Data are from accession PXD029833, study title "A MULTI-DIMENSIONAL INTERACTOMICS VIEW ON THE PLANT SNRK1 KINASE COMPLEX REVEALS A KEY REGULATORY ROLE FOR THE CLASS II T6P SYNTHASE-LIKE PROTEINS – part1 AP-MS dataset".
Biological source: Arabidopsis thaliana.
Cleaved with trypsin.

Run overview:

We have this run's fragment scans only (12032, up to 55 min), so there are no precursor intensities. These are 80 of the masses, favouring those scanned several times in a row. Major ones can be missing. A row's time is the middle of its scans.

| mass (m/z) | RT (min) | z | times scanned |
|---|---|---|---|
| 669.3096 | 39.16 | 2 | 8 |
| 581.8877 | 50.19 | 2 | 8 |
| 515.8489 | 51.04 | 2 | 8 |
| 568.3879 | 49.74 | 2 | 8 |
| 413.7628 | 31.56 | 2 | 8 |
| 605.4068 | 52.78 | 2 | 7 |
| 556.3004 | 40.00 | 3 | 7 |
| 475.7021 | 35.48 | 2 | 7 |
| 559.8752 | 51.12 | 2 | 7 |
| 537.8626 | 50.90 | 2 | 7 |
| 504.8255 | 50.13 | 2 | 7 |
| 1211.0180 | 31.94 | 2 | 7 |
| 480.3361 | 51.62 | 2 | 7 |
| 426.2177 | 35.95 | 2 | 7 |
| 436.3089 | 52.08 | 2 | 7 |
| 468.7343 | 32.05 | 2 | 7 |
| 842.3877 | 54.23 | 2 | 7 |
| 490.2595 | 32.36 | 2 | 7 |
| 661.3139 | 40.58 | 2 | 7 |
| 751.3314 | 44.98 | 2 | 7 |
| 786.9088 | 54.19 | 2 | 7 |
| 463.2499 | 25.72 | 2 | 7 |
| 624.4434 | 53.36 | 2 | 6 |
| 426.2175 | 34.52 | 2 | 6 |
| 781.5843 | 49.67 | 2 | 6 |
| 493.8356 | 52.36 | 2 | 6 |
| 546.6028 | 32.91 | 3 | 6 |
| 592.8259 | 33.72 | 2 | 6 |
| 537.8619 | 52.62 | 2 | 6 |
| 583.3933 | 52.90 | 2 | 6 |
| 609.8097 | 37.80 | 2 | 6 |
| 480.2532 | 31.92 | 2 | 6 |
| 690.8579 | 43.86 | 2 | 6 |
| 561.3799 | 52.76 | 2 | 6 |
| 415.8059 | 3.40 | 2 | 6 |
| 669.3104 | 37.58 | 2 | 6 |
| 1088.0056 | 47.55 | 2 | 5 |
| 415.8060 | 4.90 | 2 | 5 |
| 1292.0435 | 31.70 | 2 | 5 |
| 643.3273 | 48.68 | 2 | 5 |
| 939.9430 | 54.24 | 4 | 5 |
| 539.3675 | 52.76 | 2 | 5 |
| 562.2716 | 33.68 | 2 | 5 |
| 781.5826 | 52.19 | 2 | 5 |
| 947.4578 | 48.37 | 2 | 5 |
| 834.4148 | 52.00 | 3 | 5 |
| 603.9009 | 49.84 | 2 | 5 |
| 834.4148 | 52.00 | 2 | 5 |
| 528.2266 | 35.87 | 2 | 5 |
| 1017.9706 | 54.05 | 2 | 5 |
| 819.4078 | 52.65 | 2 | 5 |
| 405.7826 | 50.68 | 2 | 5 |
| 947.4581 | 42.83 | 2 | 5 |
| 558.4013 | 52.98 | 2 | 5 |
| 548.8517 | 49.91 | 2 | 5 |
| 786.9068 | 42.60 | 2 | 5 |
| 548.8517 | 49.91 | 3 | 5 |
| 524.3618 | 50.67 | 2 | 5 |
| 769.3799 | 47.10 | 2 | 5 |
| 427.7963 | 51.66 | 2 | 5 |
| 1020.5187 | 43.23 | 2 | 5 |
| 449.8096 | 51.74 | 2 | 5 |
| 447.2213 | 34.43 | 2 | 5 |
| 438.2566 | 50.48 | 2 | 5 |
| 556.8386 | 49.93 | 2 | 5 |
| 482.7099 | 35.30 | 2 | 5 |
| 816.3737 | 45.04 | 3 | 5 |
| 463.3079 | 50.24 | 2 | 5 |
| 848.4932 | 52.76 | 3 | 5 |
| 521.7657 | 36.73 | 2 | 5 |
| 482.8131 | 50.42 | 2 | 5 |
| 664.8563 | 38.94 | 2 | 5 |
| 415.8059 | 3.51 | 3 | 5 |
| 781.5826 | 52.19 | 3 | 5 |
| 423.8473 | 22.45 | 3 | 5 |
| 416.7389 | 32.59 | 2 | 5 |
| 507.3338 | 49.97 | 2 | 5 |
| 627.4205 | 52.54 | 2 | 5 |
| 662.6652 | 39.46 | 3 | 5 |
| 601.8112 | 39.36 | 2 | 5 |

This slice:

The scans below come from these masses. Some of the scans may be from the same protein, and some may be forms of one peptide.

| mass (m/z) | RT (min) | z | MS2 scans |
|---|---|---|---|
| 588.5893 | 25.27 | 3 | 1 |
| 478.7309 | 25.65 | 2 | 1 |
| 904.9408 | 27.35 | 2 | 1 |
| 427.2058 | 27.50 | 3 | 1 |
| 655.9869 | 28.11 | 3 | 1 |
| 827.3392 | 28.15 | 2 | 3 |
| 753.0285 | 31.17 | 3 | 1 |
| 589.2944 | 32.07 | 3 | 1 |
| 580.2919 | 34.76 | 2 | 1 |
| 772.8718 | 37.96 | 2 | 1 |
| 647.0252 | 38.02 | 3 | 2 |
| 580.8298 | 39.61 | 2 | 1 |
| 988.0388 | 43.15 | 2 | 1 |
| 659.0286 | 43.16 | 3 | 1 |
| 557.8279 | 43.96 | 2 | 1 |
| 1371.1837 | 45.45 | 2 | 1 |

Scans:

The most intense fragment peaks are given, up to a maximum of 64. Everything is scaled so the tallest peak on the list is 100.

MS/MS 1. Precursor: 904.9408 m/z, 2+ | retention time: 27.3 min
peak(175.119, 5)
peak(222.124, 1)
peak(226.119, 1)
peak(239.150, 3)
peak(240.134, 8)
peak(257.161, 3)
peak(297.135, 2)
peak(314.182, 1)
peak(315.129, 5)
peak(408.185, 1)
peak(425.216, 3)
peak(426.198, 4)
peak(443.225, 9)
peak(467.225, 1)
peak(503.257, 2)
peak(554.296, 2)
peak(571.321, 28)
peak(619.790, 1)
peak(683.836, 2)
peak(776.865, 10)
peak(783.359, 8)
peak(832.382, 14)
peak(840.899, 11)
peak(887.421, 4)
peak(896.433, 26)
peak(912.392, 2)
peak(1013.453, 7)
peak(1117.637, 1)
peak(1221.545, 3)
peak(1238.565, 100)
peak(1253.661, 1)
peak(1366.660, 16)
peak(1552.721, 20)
Leading candidate: KQGEKPQTETSQYER (prob. 0.99)
Fragment matches:
175.119 y1
226.119 int. PQ
239.150 b2-H2O
240.134 b2-NH3
257.161 b2
314.182 b3
315.129 int. QGE
425.216 b4-H2O
426.198 b4-NH3
443.225 b4
467.225 y3
554.296 b5-NH3
571.321 b5
619.790 y10 2+
683.836 y11 2+
776.865 y13 2+
783.359 y6
832.382 y14-NH3 2+
840.899 y14 2+
896.433 parent-NH3 2+
1013.453 y8
1221.545 y10-NH3
1238.565 y10
1366.660 y11
1552.721 y13

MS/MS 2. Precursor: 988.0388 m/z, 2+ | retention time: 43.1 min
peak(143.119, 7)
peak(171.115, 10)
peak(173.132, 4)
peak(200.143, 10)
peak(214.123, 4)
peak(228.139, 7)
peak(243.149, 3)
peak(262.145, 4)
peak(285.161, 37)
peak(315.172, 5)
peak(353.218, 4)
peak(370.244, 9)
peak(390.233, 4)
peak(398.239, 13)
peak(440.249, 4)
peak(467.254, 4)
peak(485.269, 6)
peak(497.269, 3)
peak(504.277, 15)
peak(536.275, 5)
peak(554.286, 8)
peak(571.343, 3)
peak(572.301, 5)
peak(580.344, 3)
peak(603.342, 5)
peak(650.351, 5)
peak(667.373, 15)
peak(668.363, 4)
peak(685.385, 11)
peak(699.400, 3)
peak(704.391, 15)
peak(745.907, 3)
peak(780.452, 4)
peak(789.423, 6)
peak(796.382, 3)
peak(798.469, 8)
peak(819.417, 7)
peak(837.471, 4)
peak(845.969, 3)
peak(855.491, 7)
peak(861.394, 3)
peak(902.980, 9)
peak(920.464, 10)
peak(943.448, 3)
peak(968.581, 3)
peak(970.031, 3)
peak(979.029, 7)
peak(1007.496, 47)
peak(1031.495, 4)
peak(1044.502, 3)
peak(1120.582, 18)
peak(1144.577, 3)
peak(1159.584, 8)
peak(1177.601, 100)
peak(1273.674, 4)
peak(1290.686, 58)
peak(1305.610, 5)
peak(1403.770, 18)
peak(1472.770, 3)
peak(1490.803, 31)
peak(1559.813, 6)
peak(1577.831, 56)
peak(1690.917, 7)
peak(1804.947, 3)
Leading candidate: AVNISSLLGISTDTVNKDK (prob. 0.99)
Fragment matches:
143.119 a2
171.115 b2
370.244 a4
390.233 y3
398.239 b4
485.269 b5
504.277 y4
554.286 b6-H2O
572.301 b6
603.342 y5
667.373 b7-H2O
668.363 b7-NH3
685.385 b7
704.391 y6
745.907 y14 2+
780.452 b8-H2O
789.423 y15 2+
798.469 b8
819.417 y7
845.969 y16 2+
855.491 b9
902.980 y17 2+
920.464 y8
968.581 b10
979.029 parent-H2O 2+
1007.496 y9
1120.582 y10
1159.584 y11-H2O
1177.601 y11
1290.686 y12
1403.770 y13
1490.803 y14
1559.813 y15-H2O
1577.831 y15
1690.917 y16
1804.947 y17

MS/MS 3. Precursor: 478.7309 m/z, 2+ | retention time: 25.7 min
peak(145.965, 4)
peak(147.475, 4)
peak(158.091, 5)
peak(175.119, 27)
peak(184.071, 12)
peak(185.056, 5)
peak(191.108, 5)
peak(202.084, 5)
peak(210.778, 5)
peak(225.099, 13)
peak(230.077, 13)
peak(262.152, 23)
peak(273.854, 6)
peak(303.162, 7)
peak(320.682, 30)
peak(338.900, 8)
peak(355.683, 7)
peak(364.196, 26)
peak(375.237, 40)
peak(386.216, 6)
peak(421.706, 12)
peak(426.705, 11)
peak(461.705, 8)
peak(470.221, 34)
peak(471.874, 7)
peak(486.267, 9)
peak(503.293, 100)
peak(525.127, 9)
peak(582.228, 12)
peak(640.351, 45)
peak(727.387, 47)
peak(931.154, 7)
Leading candidate: NDSHQLSR (prob. 0.99)
Fragment matches:
158.091 y1-NH3
175.119 y1
202.084 a2
225.099 int. SH
230.077 b2
262.152 y2
320.682 y5 2+
355.683 y6-NH3 2+
364.196 y6 2+
375.237 y3
421.706 y7 2+
470.221 parent-NH3 2+
486.267 y4-NH3
503.293 y4
582.228 b5
640.351 y5
727.387 y6

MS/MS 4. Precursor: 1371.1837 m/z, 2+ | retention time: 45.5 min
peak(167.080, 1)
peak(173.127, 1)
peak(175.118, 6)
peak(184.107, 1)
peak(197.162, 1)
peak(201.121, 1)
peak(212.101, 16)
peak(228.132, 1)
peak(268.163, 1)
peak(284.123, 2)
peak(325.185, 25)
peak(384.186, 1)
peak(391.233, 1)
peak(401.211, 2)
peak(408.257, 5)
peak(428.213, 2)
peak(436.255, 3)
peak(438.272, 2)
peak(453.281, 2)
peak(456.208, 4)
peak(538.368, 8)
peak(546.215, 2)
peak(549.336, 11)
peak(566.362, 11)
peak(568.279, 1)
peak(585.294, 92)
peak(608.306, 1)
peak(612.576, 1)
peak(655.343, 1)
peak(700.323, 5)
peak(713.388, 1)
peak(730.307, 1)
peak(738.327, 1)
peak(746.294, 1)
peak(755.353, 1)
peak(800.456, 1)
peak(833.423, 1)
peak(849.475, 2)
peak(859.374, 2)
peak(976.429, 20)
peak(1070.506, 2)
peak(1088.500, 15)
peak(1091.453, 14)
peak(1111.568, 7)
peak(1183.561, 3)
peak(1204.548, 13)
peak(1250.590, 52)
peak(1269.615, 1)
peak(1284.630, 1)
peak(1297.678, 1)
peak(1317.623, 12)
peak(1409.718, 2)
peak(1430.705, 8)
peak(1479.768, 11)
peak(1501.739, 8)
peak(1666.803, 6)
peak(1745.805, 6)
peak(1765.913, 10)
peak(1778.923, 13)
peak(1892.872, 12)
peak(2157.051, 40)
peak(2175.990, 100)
Leading candidate: KLPNLPGEFDEALLLDFEDPSPER (prob. 0.99)
Fragment matches:
175.118 y1
184.107 int. PN-CO
212.101 int. PN
228.132 int. NL
268.163 int. LPG
284.123 int. PGE
325.185 int. LPN
384.186 y3-NH3
401.211 y3
436.255 b4-NH3
453.281 b4
538.368 a5
546.215 int. PGEFD
549.336 b5-NH3
566.362 b5
585.294 y5
700.323 y6
849.475 b8
976.429 y8
1088.500 y19 2+
1091.453 y9
1111.568 b10
1204.548 y10
1250.590 y22 2+
1317.623 y11
1430.705 y12
1501.739 y13
1745.805 y15
1765.913 b16
1892.872 y16
2157.051 b19
2175.990 y19

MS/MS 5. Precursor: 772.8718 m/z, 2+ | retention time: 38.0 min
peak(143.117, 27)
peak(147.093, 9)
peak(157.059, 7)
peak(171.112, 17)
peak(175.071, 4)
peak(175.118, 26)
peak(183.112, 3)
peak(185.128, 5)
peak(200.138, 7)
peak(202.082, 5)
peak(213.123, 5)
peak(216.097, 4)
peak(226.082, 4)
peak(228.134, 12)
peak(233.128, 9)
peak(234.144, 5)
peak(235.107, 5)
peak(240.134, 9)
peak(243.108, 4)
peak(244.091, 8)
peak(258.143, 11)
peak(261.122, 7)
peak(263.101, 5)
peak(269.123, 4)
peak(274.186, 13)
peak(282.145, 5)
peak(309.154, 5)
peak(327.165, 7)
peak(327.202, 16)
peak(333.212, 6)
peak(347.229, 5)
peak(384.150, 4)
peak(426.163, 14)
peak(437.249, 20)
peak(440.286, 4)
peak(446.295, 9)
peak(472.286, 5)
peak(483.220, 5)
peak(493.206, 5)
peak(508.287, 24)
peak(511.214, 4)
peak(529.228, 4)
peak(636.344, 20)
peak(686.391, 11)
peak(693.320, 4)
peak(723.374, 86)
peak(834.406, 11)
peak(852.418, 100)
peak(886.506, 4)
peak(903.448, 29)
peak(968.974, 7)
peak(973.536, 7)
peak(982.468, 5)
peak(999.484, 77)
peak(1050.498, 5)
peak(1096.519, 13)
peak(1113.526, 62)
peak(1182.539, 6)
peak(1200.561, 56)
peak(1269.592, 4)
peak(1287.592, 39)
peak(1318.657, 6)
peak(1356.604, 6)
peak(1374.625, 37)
Leading candidate: GLSSSNFESQAYVR (prob. 0.99)
Fragment matches:
143.117 a2
157.059 int. SS-H2O
171.112 b2
175.071 int. SS
175.118 y1
202.082 int. SN
216.097 int. SQ
235.107 int. AY
240.134 b3-H2O
258.143 b3
274.186 y2
327.165 b4-H2O
437.249 y3
508.287 y4
529.228 b6-NH3
636.344 y5
693.320 b7
723.374 y6
834.406 y7-H2O
852.418 y7
982.468 y8-NH3
999.484 y8
1113.526 y9
1182.539 y10-H2O
1200.561 y10
1269.592 y11-H2O
1287.592 y11
1356.604 y12-H2O
1374.625 y12

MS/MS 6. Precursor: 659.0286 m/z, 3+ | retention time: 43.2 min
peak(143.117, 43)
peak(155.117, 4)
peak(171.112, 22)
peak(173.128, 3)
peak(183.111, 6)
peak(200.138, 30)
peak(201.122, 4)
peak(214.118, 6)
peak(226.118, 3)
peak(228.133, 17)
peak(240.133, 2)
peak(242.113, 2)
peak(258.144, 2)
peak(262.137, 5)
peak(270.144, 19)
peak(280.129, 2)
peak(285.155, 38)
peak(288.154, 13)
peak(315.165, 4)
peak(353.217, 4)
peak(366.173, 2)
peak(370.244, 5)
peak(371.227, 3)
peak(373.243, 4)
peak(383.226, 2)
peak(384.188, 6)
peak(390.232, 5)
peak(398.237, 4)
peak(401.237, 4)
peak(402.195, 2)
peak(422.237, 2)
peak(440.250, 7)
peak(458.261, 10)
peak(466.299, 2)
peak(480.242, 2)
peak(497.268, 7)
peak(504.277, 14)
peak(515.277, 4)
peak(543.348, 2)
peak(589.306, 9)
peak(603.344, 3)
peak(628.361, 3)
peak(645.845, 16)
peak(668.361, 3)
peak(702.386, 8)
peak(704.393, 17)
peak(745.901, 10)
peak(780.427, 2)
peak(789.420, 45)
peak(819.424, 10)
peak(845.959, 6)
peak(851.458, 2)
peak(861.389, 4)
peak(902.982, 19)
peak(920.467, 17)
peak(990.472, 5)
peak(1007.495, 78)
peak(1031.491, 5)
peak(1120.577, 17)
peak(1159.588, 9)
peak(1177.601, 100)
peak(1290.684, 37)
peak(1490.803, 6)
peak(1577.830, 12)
Same neutral mass as scan 2, in a different charge state and at about the same time. The peaks in common include that scan's y11, y12, y14, y14 2+, y15, y15 2+, y16 2+ and y17 2+.
Leading candidate: AVNISSLLGISTDTVNKDK (prob. 0.99)
Fragment matches:
143.117 a2
171.112 b2
173.128 int. IS-CO
183.111 int. IS-H2O
200.138 int. NI-CO
201.122 int. IS
214.118 int. VN
228.133 int. NI
240.133 int. GIS-H2O
258.144 int. GIS
262.137 y2
270.144 int. ISS-H2O
285.155 b3
288.154 int. ISS
315.165 int. NIS
370.244 a4
371.227 int. SLLG
390.232 y3
398.237 b4
401.237 int. ISSL
402.195 int. NISS
504.277 y4
589.306 y11 2+
603.344 y5
645.845 y12 2+
668.361 b7-NH3
702.386 y13 2+
704.393 y6
745.901 y14 2+
789.420 y15 2+
819.424 y7
845.959 y16 2+
902.982 y17 2+
920.467 y8
990.472 y9-NH3
1007.495 y9
1120.577 y10
1159.588 y11-H2O
1177.601 y11
1290.684 y12
1490.803 y14
1577.830 y15

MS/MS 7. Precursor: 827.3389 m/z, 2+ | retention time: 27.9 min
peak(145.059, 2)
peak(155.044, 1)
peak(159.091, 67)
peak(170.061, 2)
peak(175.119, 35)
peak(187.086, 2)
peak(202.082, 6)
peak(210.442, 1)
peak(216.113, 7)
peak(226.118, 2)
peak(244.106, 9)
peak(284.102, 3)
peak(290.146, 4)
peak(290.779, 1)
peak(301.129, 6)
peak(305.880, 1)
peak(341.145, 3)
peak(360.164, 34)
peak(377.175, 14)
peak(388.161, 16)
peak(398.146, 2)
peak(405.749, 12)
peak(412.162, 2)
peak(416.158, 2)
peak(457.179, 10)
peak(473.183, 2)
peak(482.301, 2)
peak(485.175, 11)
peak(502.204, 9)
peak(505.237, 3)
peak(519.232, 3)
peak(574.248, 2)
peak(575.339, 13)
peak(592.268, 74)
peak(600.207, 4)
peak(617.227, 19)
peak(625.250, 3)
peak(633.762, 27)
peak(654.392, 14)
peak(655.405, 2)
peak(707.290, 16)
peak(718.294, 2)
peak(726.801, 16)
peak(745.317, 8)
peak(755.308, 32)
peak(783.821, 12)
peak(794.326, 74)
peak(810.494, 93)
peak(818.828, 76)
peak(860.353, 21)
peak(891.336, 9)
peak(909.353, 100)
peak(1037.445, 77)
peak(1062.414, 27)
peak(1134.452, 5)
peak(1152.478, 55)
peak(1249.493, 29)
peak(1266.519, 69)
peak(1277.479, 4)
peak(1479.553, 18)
Leading candidate: SGGWNDKDSDSQSDR (prob. 0.99)
Fragment matches:
145.059 b2
159.091 W immonium
175.119 y1
202.082 b3
216.113 int. GW-CO
244.106 int. GW
290.146 y2
301.129 int. WN
360.164 a4
377.175 y3
388.161 b4
416.158 int. WND
485.175 b5-NH3
502.204 b5
505.237 y4
519.232 y9 2+
592.268 y5
600.207 b6-NH3
617.227 b6
625.250 y11-NH3 2+
633.762 y11 2+
707.290 y6
718.294 y12-NH3 2+
726.801 y12 2+
745.317 b7
755.308 y13 2+
783.821 y14 2+
794.326 y7
818.828 parent-NH3 2+
860.353 b8
891.336 y8-H2O
909.353 y8
1037.445 y9
1062.414 b10
1134.452 y10-H2O
1152.478 y10
1249.493 y11-NH3
1266.519 y11
1479.553 b14

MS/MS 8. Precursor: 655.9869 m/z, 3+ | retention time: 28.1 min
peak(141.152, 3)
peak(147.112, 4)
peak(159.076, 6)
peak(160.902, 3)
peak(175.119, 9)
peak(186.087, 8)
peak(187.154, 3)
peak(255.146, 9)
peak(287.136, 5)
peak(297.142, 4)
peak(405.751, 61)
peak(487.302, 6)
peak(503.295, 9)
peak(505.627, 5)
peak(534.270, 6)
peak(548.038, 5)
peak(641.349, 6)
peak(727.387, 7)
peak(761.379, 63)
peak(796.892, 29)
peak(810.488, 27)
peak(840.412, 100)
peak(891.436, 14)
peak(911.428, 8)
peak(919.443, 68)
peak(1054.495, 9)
Against scan 3, this peptide measures about 1009.49 Da heavier. Shared peaks include scan 3's y1, y4 and y6.
Leading candidate: GAGTSAPRPQSNDSHQLSR (prob. 0.90)
Fragment matches:
159.076 int. GT
175.119 y1
186.087 b3
287.136 b4
503.295 y4
727.387 y6
761.379 y13 2+
796.892 y14 2+
840.412 y15 2+
919.443 y17 2+

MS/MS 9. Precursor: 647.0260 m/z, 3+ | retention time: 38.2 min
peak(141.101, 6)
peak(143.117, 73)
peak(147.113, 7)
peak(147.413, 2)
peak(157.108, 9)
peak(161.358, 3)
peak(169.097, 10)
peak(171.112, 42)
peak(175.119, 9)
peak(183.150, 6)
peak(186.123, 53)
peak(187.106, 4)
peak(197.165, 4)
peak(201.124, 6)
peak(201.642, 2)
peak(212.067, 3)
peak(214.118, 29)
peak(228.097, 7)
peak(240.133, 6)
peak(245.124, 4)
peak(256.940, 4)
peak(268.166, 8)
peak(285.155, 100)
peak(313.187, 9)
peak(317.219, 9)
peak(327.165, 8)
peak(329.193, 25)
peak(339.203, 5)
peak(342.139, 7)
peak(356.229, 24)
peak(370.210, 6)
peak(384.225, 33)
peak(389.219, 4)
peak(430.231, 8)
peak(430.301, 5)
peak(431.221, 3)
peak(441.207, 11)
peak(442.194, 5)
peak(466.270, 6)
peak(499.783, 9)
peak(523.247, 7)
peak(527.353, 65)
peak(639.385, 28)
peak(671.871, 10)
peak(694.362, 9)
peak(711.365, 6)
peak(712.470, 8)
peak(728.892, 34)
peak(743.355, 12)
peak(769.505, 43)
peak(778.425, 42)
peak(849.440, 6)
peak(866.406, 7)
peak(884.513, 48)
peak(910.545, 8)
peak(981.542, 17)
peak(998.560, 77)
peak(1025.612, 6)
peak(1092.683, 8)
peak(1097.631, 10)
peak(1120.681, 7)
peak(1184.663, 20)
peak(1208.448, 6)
Leading candidate: GINVVNGTSVNN(+0.98)GGKPLGIK (prob. 0.98)
Fragment matches:
143.117 a2
147.113 y1
169.097 int. SV-H2O
171.112 b2
186.123 int. GK
187.106 int. SV
214.118 int. NV
268.166 int. PLG
285.155 b3
313.187 int. NVV
317.219 y3
356.229 a4
370.210 int. VVNG
384.225 b4
430.301 y4
466.270 b5-NH3
499.783 y10 2+
527.353 y5
671.871 y14 2+
712.470 y7
728.892 y15 2+
778.425 y16 2+
884.513 y9
981.542 y10-NH3
998.560 y10
1097.631 y11
1184.663 y12

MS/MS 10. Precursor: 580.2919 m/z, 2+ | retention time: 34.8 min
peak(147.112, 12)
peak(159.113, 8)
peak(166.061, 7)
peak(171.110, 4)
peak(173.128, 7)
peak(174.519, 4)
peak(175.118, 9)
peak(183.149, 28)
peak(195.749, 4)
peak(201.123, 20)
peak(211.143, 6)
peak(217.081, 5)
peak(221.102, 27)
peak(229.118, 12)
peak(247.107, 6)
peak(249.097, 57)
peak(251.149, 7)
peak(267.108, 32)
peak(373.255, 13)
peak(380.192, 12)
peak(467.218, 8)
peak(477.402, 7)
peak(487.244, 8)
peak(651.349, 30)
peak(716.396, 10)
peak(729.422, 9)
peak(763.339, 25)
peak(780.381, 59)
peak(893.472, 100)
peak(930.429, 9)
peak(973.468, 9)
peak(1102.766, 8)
Leading candidate: EHLEYDVVR (prob. 0.99)
Fragment matches:
175.118 y1
249.097 b2-H2O
251.149 int. HL
267.108 b2
373.255 y3
380.192 b3
651.349 y5
780.381 y6
893.472 y7

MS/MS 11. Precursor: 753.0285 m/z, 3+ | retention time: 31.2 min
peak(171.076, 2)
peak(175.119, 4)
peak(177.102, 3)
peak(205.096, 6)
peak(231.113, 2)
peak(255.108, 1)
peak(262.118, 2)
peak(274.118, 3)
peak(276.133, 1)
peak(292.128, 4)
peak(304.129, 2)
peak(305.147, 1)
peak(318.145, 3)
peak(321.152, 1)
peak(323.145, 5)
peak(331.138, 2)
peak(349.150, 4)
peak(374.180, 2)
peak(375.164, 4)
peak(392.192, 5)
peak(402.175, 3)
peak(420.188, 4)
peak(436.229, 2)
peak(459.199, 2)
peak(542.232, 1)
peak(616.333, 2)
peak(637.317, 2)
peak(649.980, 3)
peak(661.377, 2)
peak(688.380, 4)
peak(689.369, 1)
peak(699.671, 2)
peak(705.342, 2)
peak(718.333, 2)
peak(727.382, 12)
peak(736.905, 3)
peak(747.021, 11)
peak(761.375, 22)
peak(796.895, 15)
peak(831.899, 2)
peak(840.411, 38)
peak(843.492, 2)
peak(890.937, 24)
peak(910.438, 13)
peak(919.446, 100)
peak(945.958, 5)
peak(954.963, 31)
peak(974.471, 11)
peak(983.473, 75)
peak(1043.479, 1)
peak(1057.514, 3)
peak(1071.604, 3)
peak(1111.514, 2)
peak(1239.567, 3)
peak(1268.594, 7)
Against scan 8, the neutral mass is about 291.12 Da heavier. Recurring here: that scan's y1, y6, y13 2+, y14 2+, y15 2+ and y17 2+.
Leading candidate: SGFGAGTSAPRPQSNDSHQLSR (prob. 0.99)
Fragment matches:
175.119 y1
177.102 int. GF-CO
205.096 int. GF
262.118 int. GFG
274.118 b3-H2O
276.133 int. FGA
292.128 b3
321.152 a4
331.138 b4-H2O
349.150 b4
392.192 a5
402.175 b5-H2O
420.188 b5
459.199 b6-H2O
727.382 y6
747.021 parent-H2O 3+
761.375 y13 2+
796.895 y14 2+
831.899 y15-NH3 2+
840.411 y15 2+
890.937 y16 2+
910.438 y17-H2O 2+
919.446 y17 2+
945.958 y18-H2O 2+
954.963 y18 2+
974.471 y19-H2O 2+
983.473 y19 2+
1043.479 y9
1268.594 y11

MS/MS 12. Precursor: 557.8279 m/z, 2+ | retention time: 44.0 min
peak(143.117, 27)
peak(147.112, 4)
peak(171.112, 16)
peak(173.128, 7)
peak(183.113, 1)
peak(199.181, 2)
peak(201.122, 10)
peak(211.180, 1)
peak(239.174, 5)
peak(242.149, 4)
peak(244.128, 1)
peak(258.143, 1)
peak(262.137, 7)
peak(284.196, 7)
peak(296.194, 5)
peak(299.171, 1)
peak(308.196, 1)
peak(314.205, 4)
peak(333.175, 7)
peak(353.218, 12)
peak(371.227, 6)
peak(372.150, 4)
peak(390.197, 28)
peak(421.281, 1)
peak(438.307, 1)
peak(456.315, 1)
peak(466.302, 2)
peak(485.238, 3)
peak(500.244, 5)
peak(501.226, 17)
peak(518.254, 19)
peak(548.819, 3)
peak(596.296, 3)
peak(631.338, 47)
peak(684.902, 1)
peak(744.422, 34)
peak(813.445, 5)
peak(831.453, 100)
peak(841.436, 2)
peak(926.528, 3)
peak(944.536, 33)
Leading candidate: GLLSLLQGADK (prob. 0.99)
Fragment matches:
143.117 a2
147.112 y1
171.112 b2
173.128 int. LS-CO
183.113 int. LS-H2O
201.122 int. LS
242.149 int. LQ
244.128 y2-H2O
262.137 y2
284.196 b3
296.194 int. LLS-H2O
299.171 int. LQG
314.205 int. LLS
333.175 y3
353.218 b4-H2O
371.227 b4
372.150 int. QGAD
390.197 y4
466.302 b5-H2O
500.244 y5-H2O
501.226 y5-NH3
518.254 y5
548.819 parent-H2O 2+
631.338 y6
744.422 y7
813.445 y8-H2O
831.453 y8
926.528 y9-H2O
944.536 y9

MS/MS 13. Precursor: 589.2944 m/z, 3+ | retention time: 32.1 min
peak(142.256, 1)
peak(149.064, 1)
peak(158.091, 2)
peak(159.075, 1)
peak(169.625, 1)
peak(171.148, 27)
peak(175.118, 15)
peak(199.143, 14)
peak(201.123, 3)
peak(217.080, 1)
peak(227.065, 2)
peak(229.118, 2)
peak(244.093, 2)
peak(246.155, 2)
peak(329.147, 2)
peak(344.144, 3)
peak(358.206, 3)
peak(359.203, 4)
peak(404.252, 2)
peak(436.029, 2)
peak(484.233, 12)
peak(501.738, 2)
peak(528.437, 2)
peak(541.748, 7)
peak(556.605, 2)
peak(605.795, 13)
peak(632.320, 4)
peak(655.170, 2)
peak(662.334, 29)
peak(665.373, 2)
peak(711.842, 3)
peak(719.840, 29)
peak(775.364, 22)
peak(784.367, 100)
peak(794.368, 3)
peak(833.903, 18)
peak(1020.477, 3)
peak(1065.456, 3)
Leading candidate: VVEDLKDESEQYRR (prob. 0.99)
Fragment matches:
158.091 y1-NH3
171.148 a2
175.118 y1
199.143 b2
201.123 int. VE-CO
217.080 int. ES
229.118 int. VE
344.144 int. VED
484.233 y7 2+
541.748 y8 2+
605.795 y9 2+
662.334 y10 2+
719.840 y11 2+
775.364 y12-H2O 2+
784.367 y12 2+
833.903 y13 2+
1065.456 y8-NH3

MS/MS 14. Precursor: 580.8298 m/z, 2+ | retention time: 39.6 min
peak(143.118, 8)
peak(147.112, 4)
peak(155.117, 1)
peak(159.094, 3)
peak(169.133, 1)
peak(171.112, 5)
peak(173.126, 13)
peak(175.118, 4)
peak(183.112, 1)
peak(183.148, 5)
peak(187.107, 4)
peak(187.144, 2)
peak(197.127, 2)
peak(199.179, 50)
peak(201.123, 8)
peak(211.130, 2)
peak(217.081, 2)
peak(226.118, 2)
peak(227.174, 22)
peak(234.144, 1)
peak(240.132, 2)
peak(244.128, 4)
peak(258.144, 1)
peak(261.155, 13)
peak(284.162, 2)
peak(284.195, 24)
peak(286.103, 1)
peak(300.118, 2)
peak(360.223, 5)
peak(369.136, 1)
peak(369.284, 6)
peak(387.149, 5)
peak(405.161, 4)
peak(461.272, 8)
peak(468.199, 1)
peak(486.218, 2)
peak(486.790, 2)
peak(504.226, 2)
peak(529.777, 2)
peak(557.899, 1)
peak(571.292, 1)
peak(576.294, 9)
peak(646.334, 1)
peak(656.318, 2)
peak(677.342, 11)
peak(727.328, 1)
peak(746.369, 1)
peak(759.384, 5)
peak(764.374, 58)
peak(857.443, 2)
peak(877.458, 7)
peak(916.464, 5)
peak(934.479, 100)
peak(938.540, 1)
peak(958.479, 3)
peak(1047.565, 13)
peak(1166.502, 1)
Leading candidate: LLGISTDTVNK (prob. 0.99)
Fragment matches:
143.118 int. LG-CO
147.112 y1
171.112 int. LG
173.126 int. IS-CO
183.112 int. IS-H2O
199.179 a2
201.123 int. IS
217.081 int. TD
227.174 b2
240.132 int. GIS-H2O
244.128 y2-NH3
258.144 int. GIS
261.155 y2
284.195 b3
360.223 y3
405.161 int. STDT
461.272 y4
576.294 y5
677.342 y6
746.369 y7-H2O
764.374 y7
877.458 y8
916.464 y9-H2O
934.479 y9
1047.565 y10

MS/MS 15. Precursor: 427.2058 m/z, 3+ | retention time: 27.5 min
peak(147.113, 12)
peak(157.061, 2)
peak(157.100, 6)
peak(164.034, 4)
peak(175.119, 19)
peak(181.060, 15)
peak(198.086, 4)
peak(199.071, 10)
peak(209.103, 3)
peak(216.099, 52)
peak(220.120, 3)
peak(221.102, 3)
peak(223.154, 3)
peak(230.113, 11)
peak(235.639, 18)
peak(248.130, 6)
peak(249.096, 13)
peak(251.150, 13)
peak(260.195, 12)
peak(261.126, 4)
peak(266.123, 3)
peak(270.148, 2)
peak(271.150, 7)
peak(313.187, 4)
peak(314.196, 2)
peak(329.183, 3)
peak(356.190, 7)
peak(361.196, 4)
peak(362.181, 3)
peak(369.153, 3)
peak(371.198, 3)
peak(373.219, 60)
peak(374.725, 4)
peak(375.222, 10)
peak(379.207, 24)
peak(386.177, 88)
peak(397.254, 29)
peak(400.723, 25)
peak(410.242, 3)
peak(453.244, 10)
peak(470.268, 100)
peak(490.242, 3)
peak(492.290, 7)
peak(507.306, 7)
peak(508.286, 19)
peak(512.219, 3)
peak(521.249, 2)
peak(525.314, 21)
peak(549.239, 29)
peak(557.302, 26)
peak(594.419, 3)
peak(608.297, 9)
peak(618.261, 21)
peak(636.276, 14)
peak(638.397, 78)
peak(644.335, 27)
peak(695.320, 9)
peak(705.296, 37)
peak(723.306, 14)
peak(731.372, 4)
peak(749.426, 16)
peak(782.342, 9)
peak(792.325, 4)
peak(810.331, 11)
Leading candidate: RNDYSSSPPTR (prob. 0.99)
Fragment matches:
175.119 y1
235.639 y4 2+
266.123 b4-H2O 2+
270.148 y5-H2O 2+
271.150 b2
356.190 y3-NH3
369.153 b3-NH3
373.219 y3
386.177 b3
453.244 y4-NH3
470.268 y4
521.249 a4
549.239 b4
557.302 y5
618.261 b5-H2O
636.276 b5
644.335 y6
705.296 b6-H2O
723.306 b6
731.372 y7
782.342 a7
792.325 b7-H2O
810.331 b7

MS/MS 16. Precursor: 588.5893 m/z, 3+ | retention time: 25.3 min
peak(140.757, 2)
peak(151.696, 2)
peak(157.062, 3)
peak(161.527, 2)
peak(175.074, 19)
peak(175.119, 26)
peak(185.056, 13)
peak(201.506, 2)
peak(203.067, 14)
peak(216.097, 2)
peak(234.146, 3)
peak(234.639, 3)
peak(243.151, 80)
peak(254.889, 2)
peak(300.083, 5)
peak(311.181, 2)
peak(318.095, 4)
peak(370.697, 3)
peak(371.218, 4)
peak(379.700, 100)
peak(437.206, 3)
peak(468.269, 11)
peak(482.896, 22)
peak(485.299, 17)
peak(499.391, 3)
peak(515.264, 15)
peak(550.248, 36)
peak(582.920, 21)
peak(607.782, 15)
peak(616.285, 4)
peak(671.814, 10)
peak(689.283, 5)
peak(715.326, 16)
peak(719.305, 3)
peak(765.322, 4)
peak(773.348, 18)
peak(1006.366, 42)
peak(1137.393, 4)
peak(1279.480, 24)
Leading candidate: DSDSQSDRDSGEPGRR (prob. 0.99)
Fragment matches:
175.074 a2
175.119 y1
185.056 b2-H2O
203.067 b2
216.097 int. SQ
234.639 y4-NH3 2+
243.151 y4 2+
300.083 b3-H2O
311.181 int. PGR
318.095 b3
370.697 y7-H2O 2+
371.218 y3-NH3
379.700 y7 2+
468.269 y4-NH3
482.896 y13 3+
485.299 y4
515.264 y9 2+
550.248 y15 3+
582.920 parent-NH3 3+
607.782 y11-NH3 2+
671.814 y12-NH3 2+
715.326 y13-NH3 2+
1006.366 b9
1279.480 b12

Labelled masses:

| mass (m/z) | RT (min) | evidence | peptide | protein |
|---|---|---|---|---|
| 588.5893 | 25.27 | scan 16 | DSDSQSDRDSGEPGRR | CBE1 |
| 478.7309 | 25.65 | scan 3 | NDSHQLSR | CBE1 |
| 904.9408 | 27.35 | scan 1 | KQGEKPQTETSQYER | CBE1 |
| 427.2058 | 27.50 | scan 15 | RNDYSSSPPTR | CBE1 |
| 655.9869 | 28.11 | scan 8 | GAGTSAPRPQSNDSHQLSR | CBE1 |
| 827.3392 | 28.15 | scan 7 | SGGWNDKDSDSQSDR | CBE1 |
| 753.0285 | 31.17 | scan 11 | SGFGAGTSAPRPQSNDSHQLSR | CBE1 |
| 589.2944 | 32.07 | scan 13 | VVEDLKDESEQYRR | hypothetical protein (A0A654GF01) |
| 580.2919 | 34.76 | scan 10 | EHLEYDVVR | At1g10490 |
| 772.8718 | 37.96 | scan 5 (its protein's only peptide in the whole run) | GLSSSNFESQAYVR | hypothetical protein (A0A7G2EYF9) (rests on one peptide) |
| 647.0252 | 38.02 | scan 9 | GINVVNGTSVNN(+0.98)GGKPLGIK | CBE1 |
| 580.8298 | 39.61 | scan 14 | LLGISTDTVNK | CBE1 |
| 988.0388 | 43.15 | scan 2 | AVNISSLLGISTDTVNKDK | CBE1 |
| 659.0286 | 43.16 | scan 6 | AVNISSLLGISTDTVNKDK | CBE1 |
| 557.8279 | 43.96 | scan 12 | GLLSLLQGADK | CBE1 |
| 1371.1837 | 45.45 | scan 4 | KLPNLPGEFDEALLLDFEDPSPER | CBE1 |

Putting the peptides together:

- Scans 1, 2, 3, 4, 6, 7, 8, 9, 11, 12, 14, 15 and 16: 12 peptides of Chorismate synthase (CBE1, Q56YR0). These scans cover residues 46-69, 83-93, 111-133, 160-181, 317-331, 338-357, 381-399 and 506-516 of its 991 residues.